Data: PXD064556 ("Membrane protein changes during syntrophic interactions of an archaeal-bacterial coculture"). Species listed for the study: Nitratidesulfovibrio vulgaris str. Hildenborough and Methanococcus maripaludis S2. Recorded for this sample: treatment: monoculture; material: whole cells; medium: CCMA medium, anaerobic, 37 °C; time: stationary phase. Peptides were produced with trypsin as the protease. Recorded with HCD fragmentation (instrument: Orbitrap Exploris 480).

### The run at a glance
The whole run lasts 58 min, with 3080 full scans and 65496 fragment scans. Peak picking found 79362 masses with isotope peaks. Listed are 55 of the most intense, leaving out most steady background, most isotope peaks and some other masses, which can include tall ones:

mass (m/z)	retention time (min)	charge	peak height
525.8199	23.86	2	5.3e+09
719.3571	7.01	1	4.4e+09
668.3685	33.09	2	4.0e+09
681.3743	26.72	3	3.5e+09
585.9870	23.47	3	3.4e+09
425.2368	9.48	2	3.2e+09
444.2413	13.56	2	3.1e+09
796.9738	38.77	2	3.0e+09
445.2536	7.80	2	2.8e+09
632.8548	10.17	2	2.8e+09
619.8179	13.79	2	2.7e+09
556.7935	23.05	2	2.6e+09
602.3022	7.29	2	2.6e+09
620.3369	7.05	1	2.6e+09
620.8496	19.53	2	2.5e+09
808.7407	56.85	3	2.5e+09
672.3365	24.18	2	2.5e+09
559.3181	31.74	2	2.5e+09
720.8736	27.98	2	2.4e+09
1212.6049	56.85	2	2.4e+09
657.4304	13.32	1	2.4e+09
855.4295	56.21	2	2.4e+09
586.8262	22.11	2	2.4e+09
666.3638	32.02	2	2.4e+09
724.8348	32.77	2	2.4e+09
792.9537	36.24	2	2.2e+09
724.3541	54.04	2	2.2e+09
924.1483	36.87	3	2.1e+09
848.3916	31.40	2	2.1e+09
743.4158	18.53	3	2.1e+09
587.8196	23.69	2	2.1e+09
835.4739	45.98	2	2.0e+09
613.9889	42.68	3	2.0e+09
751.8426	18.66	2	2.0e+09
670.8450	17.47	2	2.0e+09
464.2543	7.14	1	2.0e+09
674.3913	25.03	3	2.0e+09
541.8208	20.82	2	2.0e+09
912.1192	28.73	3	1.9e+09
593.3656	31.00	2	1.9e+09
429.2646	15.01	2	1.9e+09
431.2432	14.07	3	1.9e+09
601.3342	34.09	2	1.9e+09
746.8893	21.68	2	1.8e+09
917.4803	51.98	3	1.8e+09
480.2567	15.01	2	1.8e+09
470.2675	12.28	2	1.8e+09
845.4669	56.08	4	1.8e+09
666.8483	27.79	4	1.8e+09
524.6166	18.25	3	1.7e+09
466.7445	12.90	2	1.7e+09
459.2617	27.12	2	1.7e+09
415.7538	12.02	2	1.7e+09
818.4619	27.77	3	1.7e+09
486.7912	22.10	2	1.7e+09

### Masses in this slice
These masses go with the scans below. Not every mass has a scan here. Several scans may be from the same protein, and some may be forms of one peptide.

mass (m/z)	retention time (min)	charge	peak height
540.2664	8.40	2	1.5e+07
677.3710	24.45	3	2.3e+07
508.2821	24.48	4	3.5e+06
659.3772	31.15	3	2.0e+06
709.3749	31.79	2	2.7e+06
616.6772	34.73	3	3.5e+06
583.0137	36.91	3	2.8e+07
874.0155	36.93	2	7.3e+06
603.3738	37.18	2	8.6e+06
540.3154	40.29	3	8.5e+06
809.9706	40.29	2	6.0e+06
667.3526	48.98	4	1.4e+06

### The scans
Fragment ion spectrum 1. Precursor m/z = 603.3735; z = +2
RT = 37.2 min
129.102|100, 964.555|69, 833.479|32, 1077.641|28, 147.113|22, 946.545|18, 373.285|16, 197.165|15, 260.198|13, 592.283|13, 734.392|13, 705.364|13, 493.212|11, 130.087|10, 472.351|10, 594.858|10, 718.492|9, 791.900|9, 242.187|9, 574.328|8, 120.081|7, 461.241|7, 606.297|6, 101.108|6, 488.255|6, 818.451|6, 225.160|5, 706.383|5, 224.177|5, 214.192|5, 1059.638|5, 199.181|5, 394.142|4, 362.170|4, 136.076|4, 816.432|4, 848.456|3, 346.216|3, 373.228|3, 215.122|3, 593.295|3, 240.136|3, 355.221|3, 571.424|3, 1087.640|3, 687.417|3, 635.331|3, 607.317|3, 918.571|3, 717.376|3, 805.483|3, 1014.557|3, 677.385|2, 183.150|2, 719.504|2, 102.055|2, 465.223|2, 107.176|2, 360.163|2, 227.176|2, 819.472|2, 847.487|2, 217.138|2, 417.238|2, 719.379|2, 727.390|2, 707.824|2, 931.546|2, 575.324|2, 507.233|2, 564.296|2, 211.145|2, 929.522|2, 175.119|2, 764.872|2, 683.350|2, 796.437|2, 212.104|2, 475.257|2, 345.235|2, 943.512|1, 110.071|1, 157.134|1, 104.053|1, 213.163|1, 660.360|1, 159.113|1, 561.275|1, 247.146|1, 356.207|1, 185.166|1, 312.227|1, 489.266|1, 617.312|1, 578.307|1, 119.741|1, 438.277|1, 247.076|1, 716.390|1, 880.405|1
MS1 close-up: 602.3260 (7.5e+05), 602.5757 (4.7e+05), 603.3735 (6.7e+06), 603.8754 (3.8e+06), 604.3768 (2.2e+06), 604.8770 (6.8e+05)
First choice: KIMDFVVLLK, 0.99
Protein: Diaminopimelate decarboxylase (lysA, Q6LXZ3)
Matched peaks: y1 at 147.11 | y2 at 260.20 | y3 at 373.29 | y4 at 472.35 | y5 at 571.42 | y6 at 718.49 | y8 at 964.56 | y9 at 1077.64 | b2 at 242.19 | b3 at 373.23 | b4 at 488.26 | b6 at 734.39 | b7++ at 417.24 | b8 at 946.55 | b9 at 1059.64 | y1-H2O at 129.10 | y1-NH3 at 130.09 | b2-H2O at 224.18 | b2-NH3 at 225.16 | b3-H2O at 355.22 | b5-H2O at 617.31 | b7-NH3 at 816.43 | b8-NH3 at 929.52 | a1 at 101.11 | a2 at 214.19 | a3 at 345.24 | prec-NH3++ at 594.86 | internal-LL-CO at 199.18 | internal-LL at 227.18 | internal-MD at 247.08 | internal-FV at 247.15 | internal-VVL at 312.23 | internal-FVV at 346.22 | internal-IMD at 360.16 | internal-DFV at 362.17 | internal-MDF at 394.14 | internal-DFVV at 461.24 | internal-MDFV at 493.21 | immonium M at 104.05 | immonium F at 120.08

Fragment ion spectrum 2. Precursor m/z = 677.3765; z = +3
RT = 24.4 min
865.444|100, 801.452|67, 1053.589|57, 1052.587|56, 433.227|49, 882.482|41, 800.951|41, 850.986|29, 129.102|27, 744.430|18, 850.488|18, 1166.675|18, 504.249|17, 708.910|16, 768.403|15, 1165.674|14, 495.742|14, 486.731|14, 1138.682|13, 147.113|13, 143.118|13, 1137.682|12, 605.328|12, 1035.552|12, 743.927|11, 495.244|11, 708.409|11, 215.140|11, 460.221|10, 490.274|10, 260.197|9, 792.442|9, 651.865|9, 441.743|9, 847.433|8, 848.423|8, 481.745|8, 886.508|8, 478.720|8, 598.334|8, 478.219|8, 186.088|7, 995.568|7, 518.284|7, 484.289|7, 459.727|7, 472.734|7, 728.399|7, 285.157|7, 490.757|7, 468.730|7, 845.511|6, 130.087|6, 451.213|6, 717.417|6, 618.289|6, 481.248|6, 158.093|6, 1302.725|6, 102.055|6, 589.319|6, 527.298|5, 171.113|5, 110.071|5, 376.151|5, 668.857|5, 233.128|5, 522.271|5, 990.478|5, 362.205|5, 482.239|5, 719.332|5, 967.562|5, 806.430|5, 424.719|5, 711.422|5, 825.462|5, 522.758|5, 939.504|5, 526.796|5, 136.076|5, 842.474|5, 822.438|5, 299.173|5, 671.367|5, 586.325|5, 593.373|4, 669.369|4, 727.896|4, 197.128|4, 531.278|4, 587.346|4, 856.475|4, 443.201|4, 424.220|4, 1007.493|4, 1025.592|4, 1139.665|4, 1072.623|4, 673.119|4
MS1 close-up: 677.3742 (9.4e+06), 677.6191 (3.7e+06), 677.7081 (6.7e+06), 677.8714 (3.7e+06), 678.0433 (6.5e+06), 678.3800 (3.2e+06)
First choice: IRDVNLGGGLGIPYDKNTK, 0.99
Protein: Diaminopimelate decarboxylase (lysA, Q6LXZ3)
Matched peaks: y1 at 147.11 | y3 at 362.21 | y5 at 605.33 | y6 at 768.40 | y7 at 865.44 | y7++ at 433.23 | y9 at 1035.55 | y9++ at 518.28 | b4 at 484.29 | b5 at 598.33 | b6 at 711.42 | b8 at 825.46 | b9 at 882.48 | b9++ at 441.74 | b10 at 995.57 | b11 at 1052.59 | b11++ at 526.80 | b12 at 1165.67 | y1-H2O at 129.10 | y1-NH3 at 130.09 | y7-H2O at 847.43 | y7-NH3 at 848.42 | y7-H2O++ at 424.22 | y7-NH3++ at 424.72 | y8-NH3++ at 481.25 | a12 at 1137.68 | prec-H2O+++ at 671.37 | internal-NLG at 285.16 | internal-PYD at 376.15 | internal-PYDK at 504.25 | internal-PYDKN at 618.29 | immonium Y at 136.08 | b11++ isotope at 527.30 | b11 isotope at 1053.59 | a12 isotope at 1138.68 | b12 isotope at 1166.68

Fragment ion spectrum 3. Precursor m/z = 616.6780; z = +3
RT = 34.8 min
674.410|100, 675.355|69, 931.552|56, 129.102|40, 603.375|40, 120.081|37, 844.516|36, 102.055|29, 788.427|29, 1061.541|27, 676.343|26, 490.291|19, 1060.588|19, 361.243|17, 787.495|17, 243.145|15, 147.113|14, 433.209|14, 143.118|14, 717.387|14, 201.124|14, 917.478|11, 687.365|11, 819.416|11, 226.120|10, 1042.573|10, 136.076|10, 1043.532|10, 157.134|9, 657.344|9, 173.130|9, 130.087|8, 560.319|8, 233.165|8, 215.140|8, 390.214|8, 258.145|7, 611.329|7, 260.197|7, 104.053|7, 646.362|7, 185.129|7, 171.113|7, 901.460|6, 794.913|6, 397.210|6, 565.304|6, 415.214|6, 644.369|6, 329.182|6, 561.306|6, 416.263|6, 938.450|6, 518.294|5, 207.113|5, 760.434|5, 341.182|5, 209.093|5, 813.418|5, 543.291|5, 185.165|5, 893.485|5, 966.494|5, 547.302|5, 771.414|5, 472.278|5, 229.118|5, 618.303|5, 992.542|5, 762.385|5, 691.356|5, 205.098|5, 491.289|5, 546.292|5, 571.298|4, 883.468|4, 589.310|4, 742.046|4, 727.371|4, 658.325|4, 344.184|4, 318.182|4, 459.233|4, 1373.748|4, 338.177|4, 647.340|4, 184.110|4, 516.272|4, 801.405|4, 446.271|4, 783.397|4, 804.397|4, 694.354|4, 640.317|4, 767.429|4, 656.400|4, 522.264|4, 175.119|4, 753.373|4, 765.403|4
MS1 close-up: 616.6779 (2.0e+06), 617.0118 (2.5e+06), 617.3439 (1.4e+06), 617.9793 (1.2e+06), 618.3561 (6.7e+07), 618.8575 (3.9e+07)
First choice: NKFGLDIESGIALETIK, 0.99
Protein: Diaminopimelate decarboxylase (lysA, Q6LXZ3)
Matched peaks: y1 at 147.11 | y2 at 260.20 | y3 at 361.24 | y4 at 490.29 | y5 at 603.38 | y6 at 674.41 | y7 at 787.50 | y8 at 844.52 | y9 at 931.55 | y10 at 1060.59 | b2 at 243.15 | b3 at 390.21 | b5 at 560.32 | b6 at 675.36 | b6++ at 338.18 | b7 at 788.43 | b8 at 917.48 | b8++ at 459.23 | b10 at 1061.54 | b15++ at 794.91 | y1-H2O at 129.10 | y1-NH3 at 130.09 | y4-H2O at 472.28 | y6-H2O at 656.40 | y10-H2O at 1042.57 | b2-NH3 at 226.12 | b5-NH3 at 543.29 | b6-H2O at 657.34 | b6-NH3 at 658.33 | b7-NH3 at 771.41 | b10-H2O at 1043.53 | b10-H2O++ at 522.26 | a7 at 760.43 | internal-GL-CO at 143.12 | internal-IA-CO at 157.13 | internal-GL at 171.11 | internal-IA at 185.13 | internal-LD-CO at 201.12 | internal-FG at 205.10 | internal-TI at 215.14 | internal-LD at 229.12 | internal-SGI at 258.15 | internal-FGL at 318.18 | internal-SGIA at 329.18 | internal-LET at 344.18 | internal-FGLD at 433.21 | immonium E at 102.06 | immonium F at 120.08

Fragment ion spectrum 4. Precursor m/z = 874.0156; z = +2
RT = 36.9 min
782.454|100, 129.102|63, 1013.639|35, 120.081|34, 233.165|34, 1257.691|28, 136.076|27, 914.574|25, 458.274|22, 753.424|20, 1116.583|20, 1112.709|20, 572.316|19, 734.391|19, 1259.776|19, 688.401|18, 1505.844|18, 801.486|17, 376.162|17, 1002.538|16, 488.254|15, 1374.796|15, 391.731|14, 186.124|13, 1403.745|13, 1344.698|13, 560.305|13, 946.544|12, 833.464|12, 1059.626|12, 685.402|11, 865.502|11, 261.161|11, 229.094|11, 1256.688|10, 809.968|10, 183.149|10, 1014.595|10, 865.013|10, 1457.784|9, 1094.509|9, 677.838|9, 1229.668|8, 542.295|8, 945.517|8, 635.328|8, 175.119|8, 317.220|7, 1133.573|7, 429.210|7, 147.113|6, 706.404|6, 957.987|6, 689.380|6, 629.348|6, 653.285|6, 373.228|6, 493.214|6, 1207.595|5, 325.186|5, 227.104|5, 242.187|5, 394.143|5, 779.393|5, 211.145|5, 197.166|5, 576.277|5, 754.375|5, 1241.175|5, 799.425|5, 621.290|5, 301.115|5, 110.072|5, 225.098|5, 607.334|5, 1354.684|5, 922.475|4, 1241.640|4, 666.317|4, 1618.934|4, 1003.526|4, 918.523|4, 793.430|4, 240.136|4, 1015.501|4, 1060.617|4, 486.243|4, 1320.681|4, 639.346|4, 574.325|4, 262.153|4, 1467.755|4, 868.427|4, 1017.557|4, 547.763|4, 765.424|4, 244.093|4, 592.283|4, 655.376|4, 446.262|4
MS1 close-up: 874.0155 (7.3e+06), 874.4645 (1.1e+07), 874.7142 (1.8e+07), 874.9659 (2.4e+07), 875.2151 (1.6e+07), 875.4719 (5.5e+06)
Compared with scan 1, this peptide measures about 541.28 Da heavier. Shared peaks include scan 1's b2, b3, b4, b6, b8, b9 and y1. Moved by the same mass: that scan's y2 to 801.49 (y7 here), y3 to 914.57 (y8 here), y4 to 1013.64 (y9 here), y5 to 1112.71 (y10 here), y6 to 1259.78 (y11 here).
First choice: KIMDFVVLLKNEGIK, 0.99
Protein: Diaminopimelate decarboxylase (lysA, Q6LXZ3)
Matched peaks: y1 at 147.11 | y3 at 317.22 | y4 at 446.26 | y5 at 560.31 | y6 at 688.40 | y7 at 801.49 | y8 at 914.57 | y9 at 1013.64 | y10 at 1112.71 | y11 at 1259.78 | y12 at 1374.80 | y13 at 1505.84 | y13++ at 753.42 | y14 at 1618.93 | y14++ at 809.97 | b2 at 242.19 | b3 at 373.23 | b4 at 488.25 | b5 at 635.33 | b6 at 734.39 | b7 at 833.46 | b8 at 946.54 | b9 at 1059.63 | y1-H2O at 129.10 | y5-H2O at 542.30 | a5 at 607.33 | prec-H2O++ at 865.01 | prec-NH3++ at 865.50 | internal-NEG at 301.12 | internal-MDF at 394.14 | internal-KNEG at 429.21 | internal-MDFV at 493.21 | immonium F at 120.08
Likely co-fragmented peptide: IFNGAGKPLDGGPEIIAEEKLDINGYPLNPVSR (4+, m/z 874.21): y1 at 175.12 | b2 at 261.16 | y2 at 262.15 | y4 at 458.27 | y5 at 572.32 | y6 at 685.40 | y7 at 782.45 | y8 at 945.52 | y9 at 1002.54 | y10 at 1116.58 | y11 at 1229.67 | y12 at 1344.70 | y13 at 1457.78

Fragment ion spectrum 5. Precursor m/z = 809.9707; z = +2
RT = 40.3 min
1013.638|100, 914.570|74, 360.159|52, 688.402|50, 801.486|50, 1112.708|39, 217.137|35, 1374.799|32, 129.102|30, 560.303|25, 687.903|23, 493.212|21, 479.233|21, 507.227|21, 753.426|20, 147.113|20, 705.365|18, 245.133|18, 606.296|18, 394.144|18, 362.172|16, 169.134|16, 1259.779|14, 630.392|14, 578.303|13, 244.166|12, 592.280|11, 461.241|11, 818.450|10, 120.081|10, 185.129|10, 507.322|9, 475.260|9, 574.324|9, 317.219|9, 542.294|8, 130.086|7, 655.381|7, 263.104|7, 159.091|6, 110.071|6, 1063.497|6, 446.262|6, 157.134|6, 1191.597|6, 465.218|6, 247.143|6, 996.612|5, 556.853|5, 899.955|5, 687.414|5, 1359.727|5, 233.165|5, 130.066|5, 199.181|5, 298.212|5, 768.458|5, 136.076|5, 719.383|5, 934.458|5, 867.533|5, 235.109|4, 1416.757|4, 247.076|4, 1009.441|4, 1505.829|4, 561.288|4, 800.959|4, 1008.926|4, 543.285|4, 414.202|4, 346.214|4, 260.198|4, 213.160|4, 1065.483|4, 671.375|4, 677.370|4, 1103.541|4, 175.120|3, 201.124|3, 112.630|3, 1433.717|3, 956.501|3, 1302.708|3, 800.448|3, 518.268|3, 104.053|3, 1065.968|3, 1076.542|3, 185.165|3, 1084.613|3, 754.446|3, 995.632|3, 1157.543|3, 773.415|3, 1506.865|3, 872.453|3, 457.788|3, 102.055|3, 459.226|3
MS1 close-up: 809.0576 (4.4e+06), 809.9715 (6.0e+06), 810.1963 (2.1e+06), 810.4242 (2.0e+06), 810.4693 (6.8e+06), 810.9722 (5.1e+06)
Relative to scan 4, the neutral mass is about 128.09 Da lighter. Shared peaks include that scan's y7, y8, y9, y10, y11, y12, y13 and y13++. Moved by the same mass: that scan's b3 to 245.13 (b2 here), b4 to 360.16 (b3 here), b5 to 507.23 (b4 here), b6 to 606.30 (b5 here), b7 to 705.37 (b6 here).
First choice: IMDFVVLLKNEGIK, 0.99
Protein: Diaminopimelate decarboxylase (lysA, Q6LXZ3)
Matched peaks: y1 at 147.11 | y2 at 260.20 | y3 at 317.22 | y4 at 446.26 | y5 at 560.30 | y6 at 688.40 | y7 at 801.49 | y8 at 914.57 | y8++ at 457.79 | y9 at 1013.64 | y9++ at 507.32 | y10 at 1112.71 | y10++ at 556.85 | y11 at 1259.78 | y11++ at 630.39 | y12 at 1374.80 | y12++ at 687.90 | y13 at 1505.83 | y13++ at 753.43 | b2 at 245.13 | b3 at 360.16 | b4 at 507.23 | b5 at 606.30 | b6 at 705.37 | b7 at 818.45 | b11 at 1302.71 | b12 at 1359.73 | y1-H2O at 129.10 | y1-NH3 at 130.09 | y5-H2O at 542.29 | y5-NH3 at 543.29 | y6-NH3 at 671.38 | y9-H2O at 995.63 | y9-NH3 at 996.61 | b7-H2O at 800.45 | a2 at 217.14 | a4 at 479.23 | a5 at 578.30 | a6 at 677.37 | prec-H2O++ at 800.96 | internal-VL-CO at 185.17 | internal-VL at 213.16 | internal-DF-CO at 235.11 | internal-MD at 247.08 | internal-FV at 247.14 | internal-DF at 263.10 | internal-FVV at 346.21 | internal-DFV at 362.17 | internal-MDF at 394.14 | internal-NEGI at 414.20 | internal-DFVV at 461.24 | internal-MDFV at 493.21 | immonium E at 102.06 | immonium M at 104.05 | immonium F at 120.08

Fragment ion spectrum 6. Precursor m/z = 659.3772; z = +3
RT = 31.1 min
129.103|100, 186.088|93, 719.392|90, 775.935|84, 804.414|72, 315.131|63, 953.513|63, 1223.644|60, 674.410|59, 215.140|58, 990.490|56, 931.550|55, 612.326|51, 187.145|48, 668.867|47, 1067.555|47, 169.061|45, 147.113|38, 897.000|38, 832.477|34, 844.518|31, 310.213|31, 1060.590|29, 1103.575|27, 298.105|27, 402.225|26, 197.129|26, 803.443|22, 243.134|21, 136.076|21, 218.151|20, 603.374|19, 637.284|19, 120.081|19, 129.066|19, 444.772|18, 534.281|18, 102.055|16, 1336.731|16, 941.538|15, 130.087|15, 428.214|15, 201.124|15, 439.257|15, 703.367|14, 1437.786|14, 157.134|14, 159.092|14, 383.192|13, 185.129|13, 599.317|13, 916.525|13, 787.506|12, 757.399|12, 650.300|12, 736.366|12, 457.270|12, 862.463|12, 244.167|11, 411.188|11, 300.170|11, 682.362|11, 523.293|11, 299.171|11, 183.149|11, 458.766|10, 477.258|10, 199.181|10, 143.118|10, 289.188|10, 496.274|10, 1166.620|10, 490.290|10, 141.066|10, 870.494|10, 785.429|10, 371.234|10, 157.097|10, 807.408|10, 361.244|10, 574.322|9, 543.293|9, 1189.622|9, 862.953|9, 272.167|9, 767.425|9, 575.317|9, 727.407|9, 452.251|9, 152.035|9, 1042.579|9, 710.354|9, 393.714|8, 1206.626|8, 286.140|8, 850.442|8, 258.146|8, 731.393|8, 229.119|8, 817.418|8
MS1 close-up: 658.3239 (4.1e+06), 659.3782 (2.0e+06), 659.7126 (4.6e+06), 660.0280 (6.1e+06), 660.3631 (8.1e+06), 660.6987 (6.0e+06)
Relative to scan 3, this peptide measures about 128.10 Da heavier. Recurring here: scan 3's y3, y4, y5, y6, y7, y8, y9 and y10. Moved by the same mass, divided by the ion's charge: scan 3's b6 to 803.44 (b7 here), b6++ to 402.23 (b7++ here), b7 to 916.53 (b8 here), b8++ to 523.29 (b9++ here), b10 to 1189.62 (b11 here).
First choice: KNKFGLDIESGIALETIK, 0.99
Protein: Diaminopimelate decarboxylase (lysA, Q6LXZ3)
Matched peaks: y1 at 147.11 | y3 at 361.24 | y4 at 490.29 | y5 at 603.37 | y6 at 674.41 | y7 at 787.51 | y8 at 844.52 | y9 at 931.55 | y10 at 1060.59 | b7 at 803.44 | b7++ at 402.23 | b8 at 916.53 | b8++ at 458.77 | b9++ at 523.29 | b11 at 1189.62 | y1-H2O at 129.10 | y1-NH3 at 130.09 | y9-H2O++ at 457.27 | y10-H2O at 1042.58 | b7-H2O at 785.43 | b7-NH3++ at 393.71 | b16-NH3++ at 850.44 | immonium E at 102.06 | immonium F at 120.08
Likely co-fragmented peptide: GQEIITIGVNPEKFYAAK (3+, m/z 660.03): b2 at 186.09 | y2 at 218.15 | y3 at 289.19 | b3 at 315.13 | b4 at 428.21 | y4 at 452.25 | y5 at 599.32 | y8 at 953.51 | y9 at 1067.56 | y10 at 1166.62 | y11 at 1223.64 | y12 at 1336.73 | y13 at 1437.79

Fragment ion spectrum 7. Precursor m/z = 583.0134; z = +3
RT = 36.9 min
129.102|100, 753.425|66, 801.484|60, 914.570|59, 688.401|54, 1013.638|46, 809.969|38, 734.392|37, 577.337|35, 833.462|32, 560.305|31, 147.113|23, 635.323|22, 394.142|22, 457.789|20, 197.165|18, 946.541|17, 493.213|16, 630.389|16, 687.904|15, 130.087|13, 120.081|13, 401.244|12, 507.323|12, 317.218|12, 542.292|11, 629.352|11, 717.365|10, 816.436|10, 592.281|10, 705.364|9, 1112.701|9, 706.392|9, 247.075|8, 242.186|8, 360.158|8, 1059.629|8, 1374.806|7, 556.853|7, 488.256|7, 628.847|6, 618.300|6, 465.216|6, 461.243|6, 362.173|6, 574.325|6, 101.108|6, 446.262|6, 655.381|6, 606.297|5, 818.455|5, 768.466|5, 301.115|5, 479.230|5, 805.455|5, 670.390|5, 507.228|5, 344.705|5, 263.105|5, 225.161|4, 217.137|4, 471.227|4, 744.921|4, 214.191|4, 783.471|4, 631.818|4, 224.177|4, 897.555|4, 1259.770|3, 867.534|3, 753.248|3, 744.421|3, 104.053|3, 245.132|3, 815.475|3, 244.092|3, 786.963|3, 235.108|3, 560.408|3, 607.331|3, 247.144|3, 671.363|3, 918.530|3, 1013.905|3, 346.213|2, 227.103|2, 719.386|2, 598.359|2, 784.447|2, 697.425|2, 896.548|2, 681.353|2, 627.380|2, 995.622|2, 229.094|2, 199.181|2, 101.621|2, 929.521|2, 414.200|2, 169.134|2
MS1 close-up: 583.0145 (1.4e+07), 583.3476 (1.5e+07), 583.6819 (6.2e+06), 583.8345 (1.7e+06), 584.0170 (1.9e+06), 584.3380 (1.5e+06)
Same neutral mass as scan 4, in a different charge state and at about the same time. The peaks in common include scan 4's y7, y8, y9, y10, y11, y12, y13++ and y14++.
First choice: KIMDFVVLLKNEGIK, 0.99
Protein: Diaminopimelate decarboxylase (lysA, Q6LXZ3)
Matched peaks: y1 at 147.11 | y3 at 317.22 | y4 at 446.26 | y5 at 560.31 | y6 at 688.40 | y6++ at 344.71 | y7 at 801.48 | y7++ at 401.24 | y8 at 914.57 | y8++ at 457.79 | y9 at 1013.64 | y9++ at 507.32 | y10 at 1112.70 | y10++ at 556.85 | y11 at 1259.77 | y11++ at 630.39 | y12 at 1374.81 | y12++ at 687.90 | y13++ at 753.43 | y14++ at 809.97 | b2 at 242.19 | b4 at 488.26 | b5 at 635.32 | b6 at 734.39 | b7 at 833.46 | b8 at 946.54 | b9 at 1059.63 | b13++ at 744.42 | y1-H2O at 129.10 | y1-NH3 at 130.09 | y5-H2O at 542.29 | y6-H2O at 670.39 | y7-H2O at 783.47 | y8-H2O at 896.55 | y9-H2O at 995.62 | y13-NH3++ at 744.92 | b2-H2O at 224.18 | b2-NH3 at 225.16 | b4-NH3 at 471.23 | b5-NH3 at 618.30 | b6-NH3 at 717.37 | b7-NH3 at 816.44 | b8-NH3 at 929.52 | a1 at 101.11 | a2 at 214.19 | a5 at 607.33 | prec-NH3+++ at 577.34 | internal-IM-CO at 217.14 | internal-DF-CO at 235.11 | internal-NE at 244.09 | internal-IM at 245.13 | internal-MD at 247.08 | internal-FV at 247.14 | internal-DF at 263.11 | internal-NEG at 301.12 | internal-FVV at 346.21 | internal-IMD at 360.16 | internal-DFV at 362.17 | internal-MDF at 394.14 | internal-NEGI at 414.20 | internal-DFVV at 461.24 | internal-MDFV at 493.21 | internal-IMDF at 507.23 | immonium M at 104.05 | immonium F at 120.08

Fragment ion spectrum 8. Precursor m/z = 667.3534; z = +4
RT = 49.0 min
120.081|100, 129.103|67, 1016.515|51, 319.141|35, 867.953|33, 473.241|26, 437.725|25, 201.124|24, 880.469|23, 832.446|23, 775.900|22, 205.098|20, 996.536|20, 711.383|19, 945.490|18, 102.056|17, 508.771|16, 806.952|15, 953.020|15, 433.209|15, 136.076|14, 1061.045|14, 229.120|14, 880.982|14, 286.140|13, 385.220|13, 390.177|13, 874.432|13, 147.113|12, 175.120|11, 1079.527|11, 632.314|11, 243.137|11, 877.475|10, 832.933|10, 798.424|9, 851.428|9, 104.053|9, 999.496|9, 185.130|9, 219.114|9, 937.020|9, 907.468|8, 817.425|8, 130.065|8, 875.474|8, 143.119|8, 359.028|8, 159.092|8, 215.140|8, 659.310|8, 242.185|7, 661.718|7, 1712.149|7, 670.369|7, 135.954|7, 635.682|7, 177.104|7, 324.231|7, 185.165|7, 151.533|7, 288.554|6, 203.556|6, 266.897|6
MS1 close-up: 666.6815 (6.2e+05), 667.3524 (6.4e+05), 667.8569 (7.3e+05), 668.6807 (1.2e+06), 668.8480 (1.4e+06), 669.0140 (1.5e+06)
First choice: FGLDIESGIALETIKMAEKMENVK, 0.90
Protein: Diaminopimelate decarboxylase (lysA, Q6LXZ3)
Matched peaks: y1 at 147.11 | y9 at 1079.53 | y12++ at 711.38 | y13++ at 775.90 | y14++ at 832.45 | y15++ at 867.95 | y17++ at 953.02 | y17+++ at 635.68 | y18++ at 996.54 | y19++ at 1061.05 | b2 at 205.10 | b4 at 433.21 | y1-H2O at 129.10 | a2 at 177.10 | internal-GLD at 286.14 | immonium E at 102.06 | immonium M at 104.05 | immonium F at 120.08

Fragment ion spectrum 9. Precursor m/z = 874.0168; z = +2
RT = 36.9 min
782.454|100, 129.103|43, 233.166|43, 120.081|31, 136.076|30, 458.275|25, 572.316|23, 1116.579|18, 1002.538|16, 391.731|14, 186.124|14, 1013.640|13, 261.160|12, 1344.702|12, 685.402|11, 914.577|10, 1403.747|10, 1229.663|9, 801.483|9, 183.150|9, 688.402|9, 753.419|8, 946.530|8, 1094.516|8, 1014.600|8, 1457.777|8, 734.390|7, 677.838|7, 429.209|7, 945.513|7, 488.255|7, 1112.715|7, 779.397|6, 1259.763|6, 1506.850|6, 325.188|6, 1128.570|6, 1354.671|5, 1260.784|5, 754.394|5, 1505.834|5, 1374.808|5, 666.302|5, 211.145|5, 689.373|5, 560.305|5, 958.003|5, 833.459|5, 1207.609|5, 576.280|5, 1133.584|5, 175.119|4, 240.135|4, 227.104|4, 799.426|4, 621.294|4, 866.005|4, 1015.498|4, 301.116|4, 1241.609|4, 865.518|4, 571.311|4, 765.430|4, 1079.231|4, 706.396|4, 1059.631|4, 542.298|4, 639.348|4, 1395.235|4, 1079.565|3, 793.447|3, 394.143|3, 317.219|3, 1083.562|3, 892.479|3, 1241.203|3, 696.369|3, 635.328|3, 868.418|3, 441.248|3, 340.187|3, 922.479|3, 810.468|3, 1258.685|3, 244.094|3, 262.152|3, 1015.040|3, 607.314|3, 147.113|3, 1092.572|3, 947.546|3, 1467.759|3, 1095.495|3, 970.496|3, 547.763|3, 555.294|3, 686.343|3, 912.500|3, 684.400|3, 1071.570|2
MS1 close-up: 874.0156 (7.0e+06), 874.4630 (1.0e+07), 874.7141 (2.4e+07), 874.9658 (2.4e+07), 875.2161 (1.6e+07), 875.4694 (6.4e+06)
Same neutral mass as scan 7, in a different charge state and at about the same time. Shared peaks include scan 7's y6, y7, y8, y9, y10, y11, y12 and y13++.
First choice: KIMDFVVLLKNEGIK, 0.99
Protein: Diaminopimelate decarboxylase (lysA, Q6LXZ3)
Matched peaks: y1 at 147.11 | y3 at 317.22 | y5 at 560.31 | y6 at 688.40 | y7 at 801.48 | y8 at 914.58 | y9 at 1013.64 | y10 at 1112.72 | y11 at 1259.76 | y12 at 1374.81 | y13 at 1505.83 | y13++ at 753.42 | b4 at 488.26 | b5 at 635.33 | b6 at 734.39 | b7 at 833.46 | b8 at 946.53 | b9 at 1059.63 | y1-H2O at 129.10 | y5-H2O at 542.30 | a6 at 706.40 | immonium F at 120.08 | y13 isotope at 1506.85
Likely co-fragmented peptide: IFNGAGKPLDGGPEIIAEEKLDINGYPLNPVSR (4+, m/z 874.21): y1 at 175.12 | b2 at 261.16 | y2 at 262.15 | y4 at 458.28 | y5 at 572.32 | y6 at 685.40 | y7 at 782.45 | y8 at 945.51 | y9 at 1002.54 | y10 at 1116.58 | y11 at 1229.66 | y12 at 1344.70 | y13 at 1457.78

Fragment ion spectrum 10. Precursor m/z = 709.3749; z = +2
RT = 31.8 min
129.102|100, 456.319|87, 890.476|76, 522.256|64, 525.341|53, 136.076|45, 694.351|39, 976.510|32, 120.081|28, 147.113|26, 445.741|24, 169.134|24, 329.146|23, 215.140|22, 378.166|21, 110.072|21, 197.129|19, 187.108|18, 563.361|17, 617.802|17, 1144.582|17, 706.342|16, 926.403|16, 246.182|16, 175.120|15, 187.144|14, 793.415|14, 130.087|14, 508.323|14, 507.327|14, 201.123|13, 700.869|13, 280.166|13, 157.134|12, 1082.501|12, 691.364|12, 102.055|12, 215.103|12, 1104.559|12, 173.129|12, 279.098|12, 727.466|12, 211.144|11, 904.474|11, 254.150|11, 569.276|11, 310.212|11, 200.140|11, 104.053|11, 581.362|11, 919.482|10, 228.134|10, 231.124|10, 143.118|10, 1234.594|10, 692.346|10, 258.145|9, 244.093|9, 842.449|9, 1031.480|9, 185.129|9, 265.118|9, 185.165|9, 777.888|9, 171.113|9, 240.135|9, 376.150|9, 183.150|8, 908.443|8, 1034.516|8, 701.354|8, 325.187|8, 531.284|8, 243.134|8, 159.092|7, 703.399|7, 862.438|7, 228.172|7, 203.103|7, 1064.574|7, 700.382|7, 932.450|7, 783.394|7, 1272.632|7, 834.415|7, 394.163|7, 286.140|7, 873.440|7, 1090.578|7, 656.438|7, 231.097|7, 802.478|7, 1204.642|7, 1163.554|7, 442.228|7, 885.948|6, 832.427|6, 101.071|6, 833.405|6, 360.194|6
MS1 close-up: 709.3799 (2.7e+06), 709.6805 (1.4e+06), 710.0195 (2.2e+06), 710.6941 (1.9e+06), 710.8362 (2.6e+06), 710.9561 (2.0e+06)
First choice: DVNLGGGLGIPYDK, 0.85
Protein: Diaminopimelate decarboxylase (lysA, Q6LXZ3)
Matched peaks: y1 at 147.11 | y4 at 522.26 | y9 at 919.48 | y10 at 976.51 | b2 at 215.10 | b3 at 329.15 | b4 at 442.23 | b9 at 783.39 | y1-H2O at 129.10 | y1-NH3 at 130.09 | a2 at 187.11 | immonium Y at 136.08

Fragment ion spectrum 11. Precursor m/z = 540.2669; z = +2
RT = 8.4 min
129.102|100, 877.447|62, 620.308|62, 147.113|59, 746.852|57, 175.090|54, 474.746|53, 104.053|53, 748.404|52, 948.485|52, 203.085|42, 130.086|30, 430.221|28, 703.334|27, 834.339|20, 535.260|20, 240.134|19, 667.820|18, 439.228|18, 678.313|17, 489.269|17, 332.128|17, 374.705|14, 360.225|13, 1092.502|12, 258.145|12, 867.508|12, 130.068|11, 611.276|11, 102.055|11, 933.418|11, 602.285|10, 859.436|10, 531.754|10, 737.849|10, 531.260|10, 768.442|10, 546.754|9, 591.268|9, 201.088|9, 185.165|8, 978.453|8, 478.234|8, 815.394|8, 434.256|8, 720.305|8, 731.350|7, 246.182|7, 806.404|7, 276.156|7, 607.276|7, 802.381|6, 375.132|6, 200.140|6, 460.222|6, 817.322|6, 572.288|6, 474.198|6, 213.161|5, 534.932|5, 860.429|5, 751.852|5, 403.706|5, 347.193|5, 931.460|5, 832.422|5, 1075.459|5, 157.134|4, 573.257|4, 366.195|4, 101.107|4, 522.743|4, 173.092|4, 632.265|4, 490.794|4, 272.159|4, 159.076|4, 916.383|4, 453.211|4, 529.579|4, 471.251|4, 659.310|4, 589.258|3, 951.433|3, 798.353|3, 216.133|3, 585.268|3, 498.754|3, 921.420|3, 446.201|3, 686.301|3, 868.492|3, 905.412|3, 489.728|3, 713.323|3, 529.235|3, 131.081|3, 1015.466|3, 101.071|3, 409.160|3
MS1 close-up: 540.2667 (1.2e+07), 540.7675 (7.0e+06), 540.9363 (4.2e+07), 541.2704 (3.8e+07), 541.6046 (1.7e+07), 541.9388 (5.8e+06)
First choice: MAEKMENVK, 0.99
Protein: Diaminopimelate decarboxylase (lysA, Q6LXZ3)
Matched peaks: y1 at 147.11 | y2 at 246.18 | y3 at 360.23 | y4 at 489.27 | y5 at 620.31 | y6 at 748.40 | y6++ at 374.71 | y7 at 877.45 | y7++ at 439.23 | y8 at 948.49 | y8++ at 474.75 | b2 at 203.09 | b3 at 332.13 | b4 at 460.22 | b5 at 591.27 | b6 at 720.31 | b8 at 933.42 | y1-H2O at 129.10 | y1-NH3 at 130.09 | y6-NH3++ at 366.20 | y7-H2O at 859.44 | y7-H2O++ at 430.22 | y8-NH3 at 931.46 | b5-H2O at 573.26 | b7-NH3 at 817.32 | a2 at 175.09 | prec-H2O++ at 531.26 | prec-NH3++ at 531.75 | internal-AE-CO at 173.09 | internal-AE at 201.09 | internal-EK-H2O at 240.13 | internal-EK at 258.15 | internal-MEN at 375.13 | immonium K at 101.11 | immonium E at 102.06 | immonium M at 104.05

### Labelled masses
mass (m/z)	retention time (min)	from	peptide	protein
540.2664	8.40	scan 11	MAEKMENVK	lysA
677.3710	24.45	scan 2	IRDVNLGGGLGIPYDKNTK	lysA
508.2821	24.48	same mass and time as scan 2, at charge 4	IRDVNLGGGLGIPYDKNTK	lysA
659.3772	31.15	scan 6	KNKFGLDIESGIALETIK	lysA
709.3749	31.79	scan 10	DVNLGGGLGIPYDK	lysA
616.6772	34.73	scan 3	NKFGLDIESGIALETIK	lysA
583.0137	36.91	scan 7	KIMDFVVLLKNEGIK	lysA
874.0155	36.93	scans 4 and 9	KIMDFVVLLKNEGIK	lysA
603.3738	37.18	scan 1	KIMDFVVLLK	lysA
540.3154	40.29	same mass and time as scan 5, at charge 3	IMDFVVLLKNEGIK	lysA
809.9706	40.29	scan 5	IMDFVVLLKNEGIK	lysA
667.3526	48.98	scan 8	FGLDIESGIALETIKMAEKMENVK	lysA

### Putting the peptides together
- Scans 1, 2, 3, 4, 5, 6, 7, 8, 9, 10 and 11: 9 peptides of Diaminopimelate decarboxylase (lysA, Q6LXZ3). These scans cover residues 179-205 and 229-262 of its 436 residues.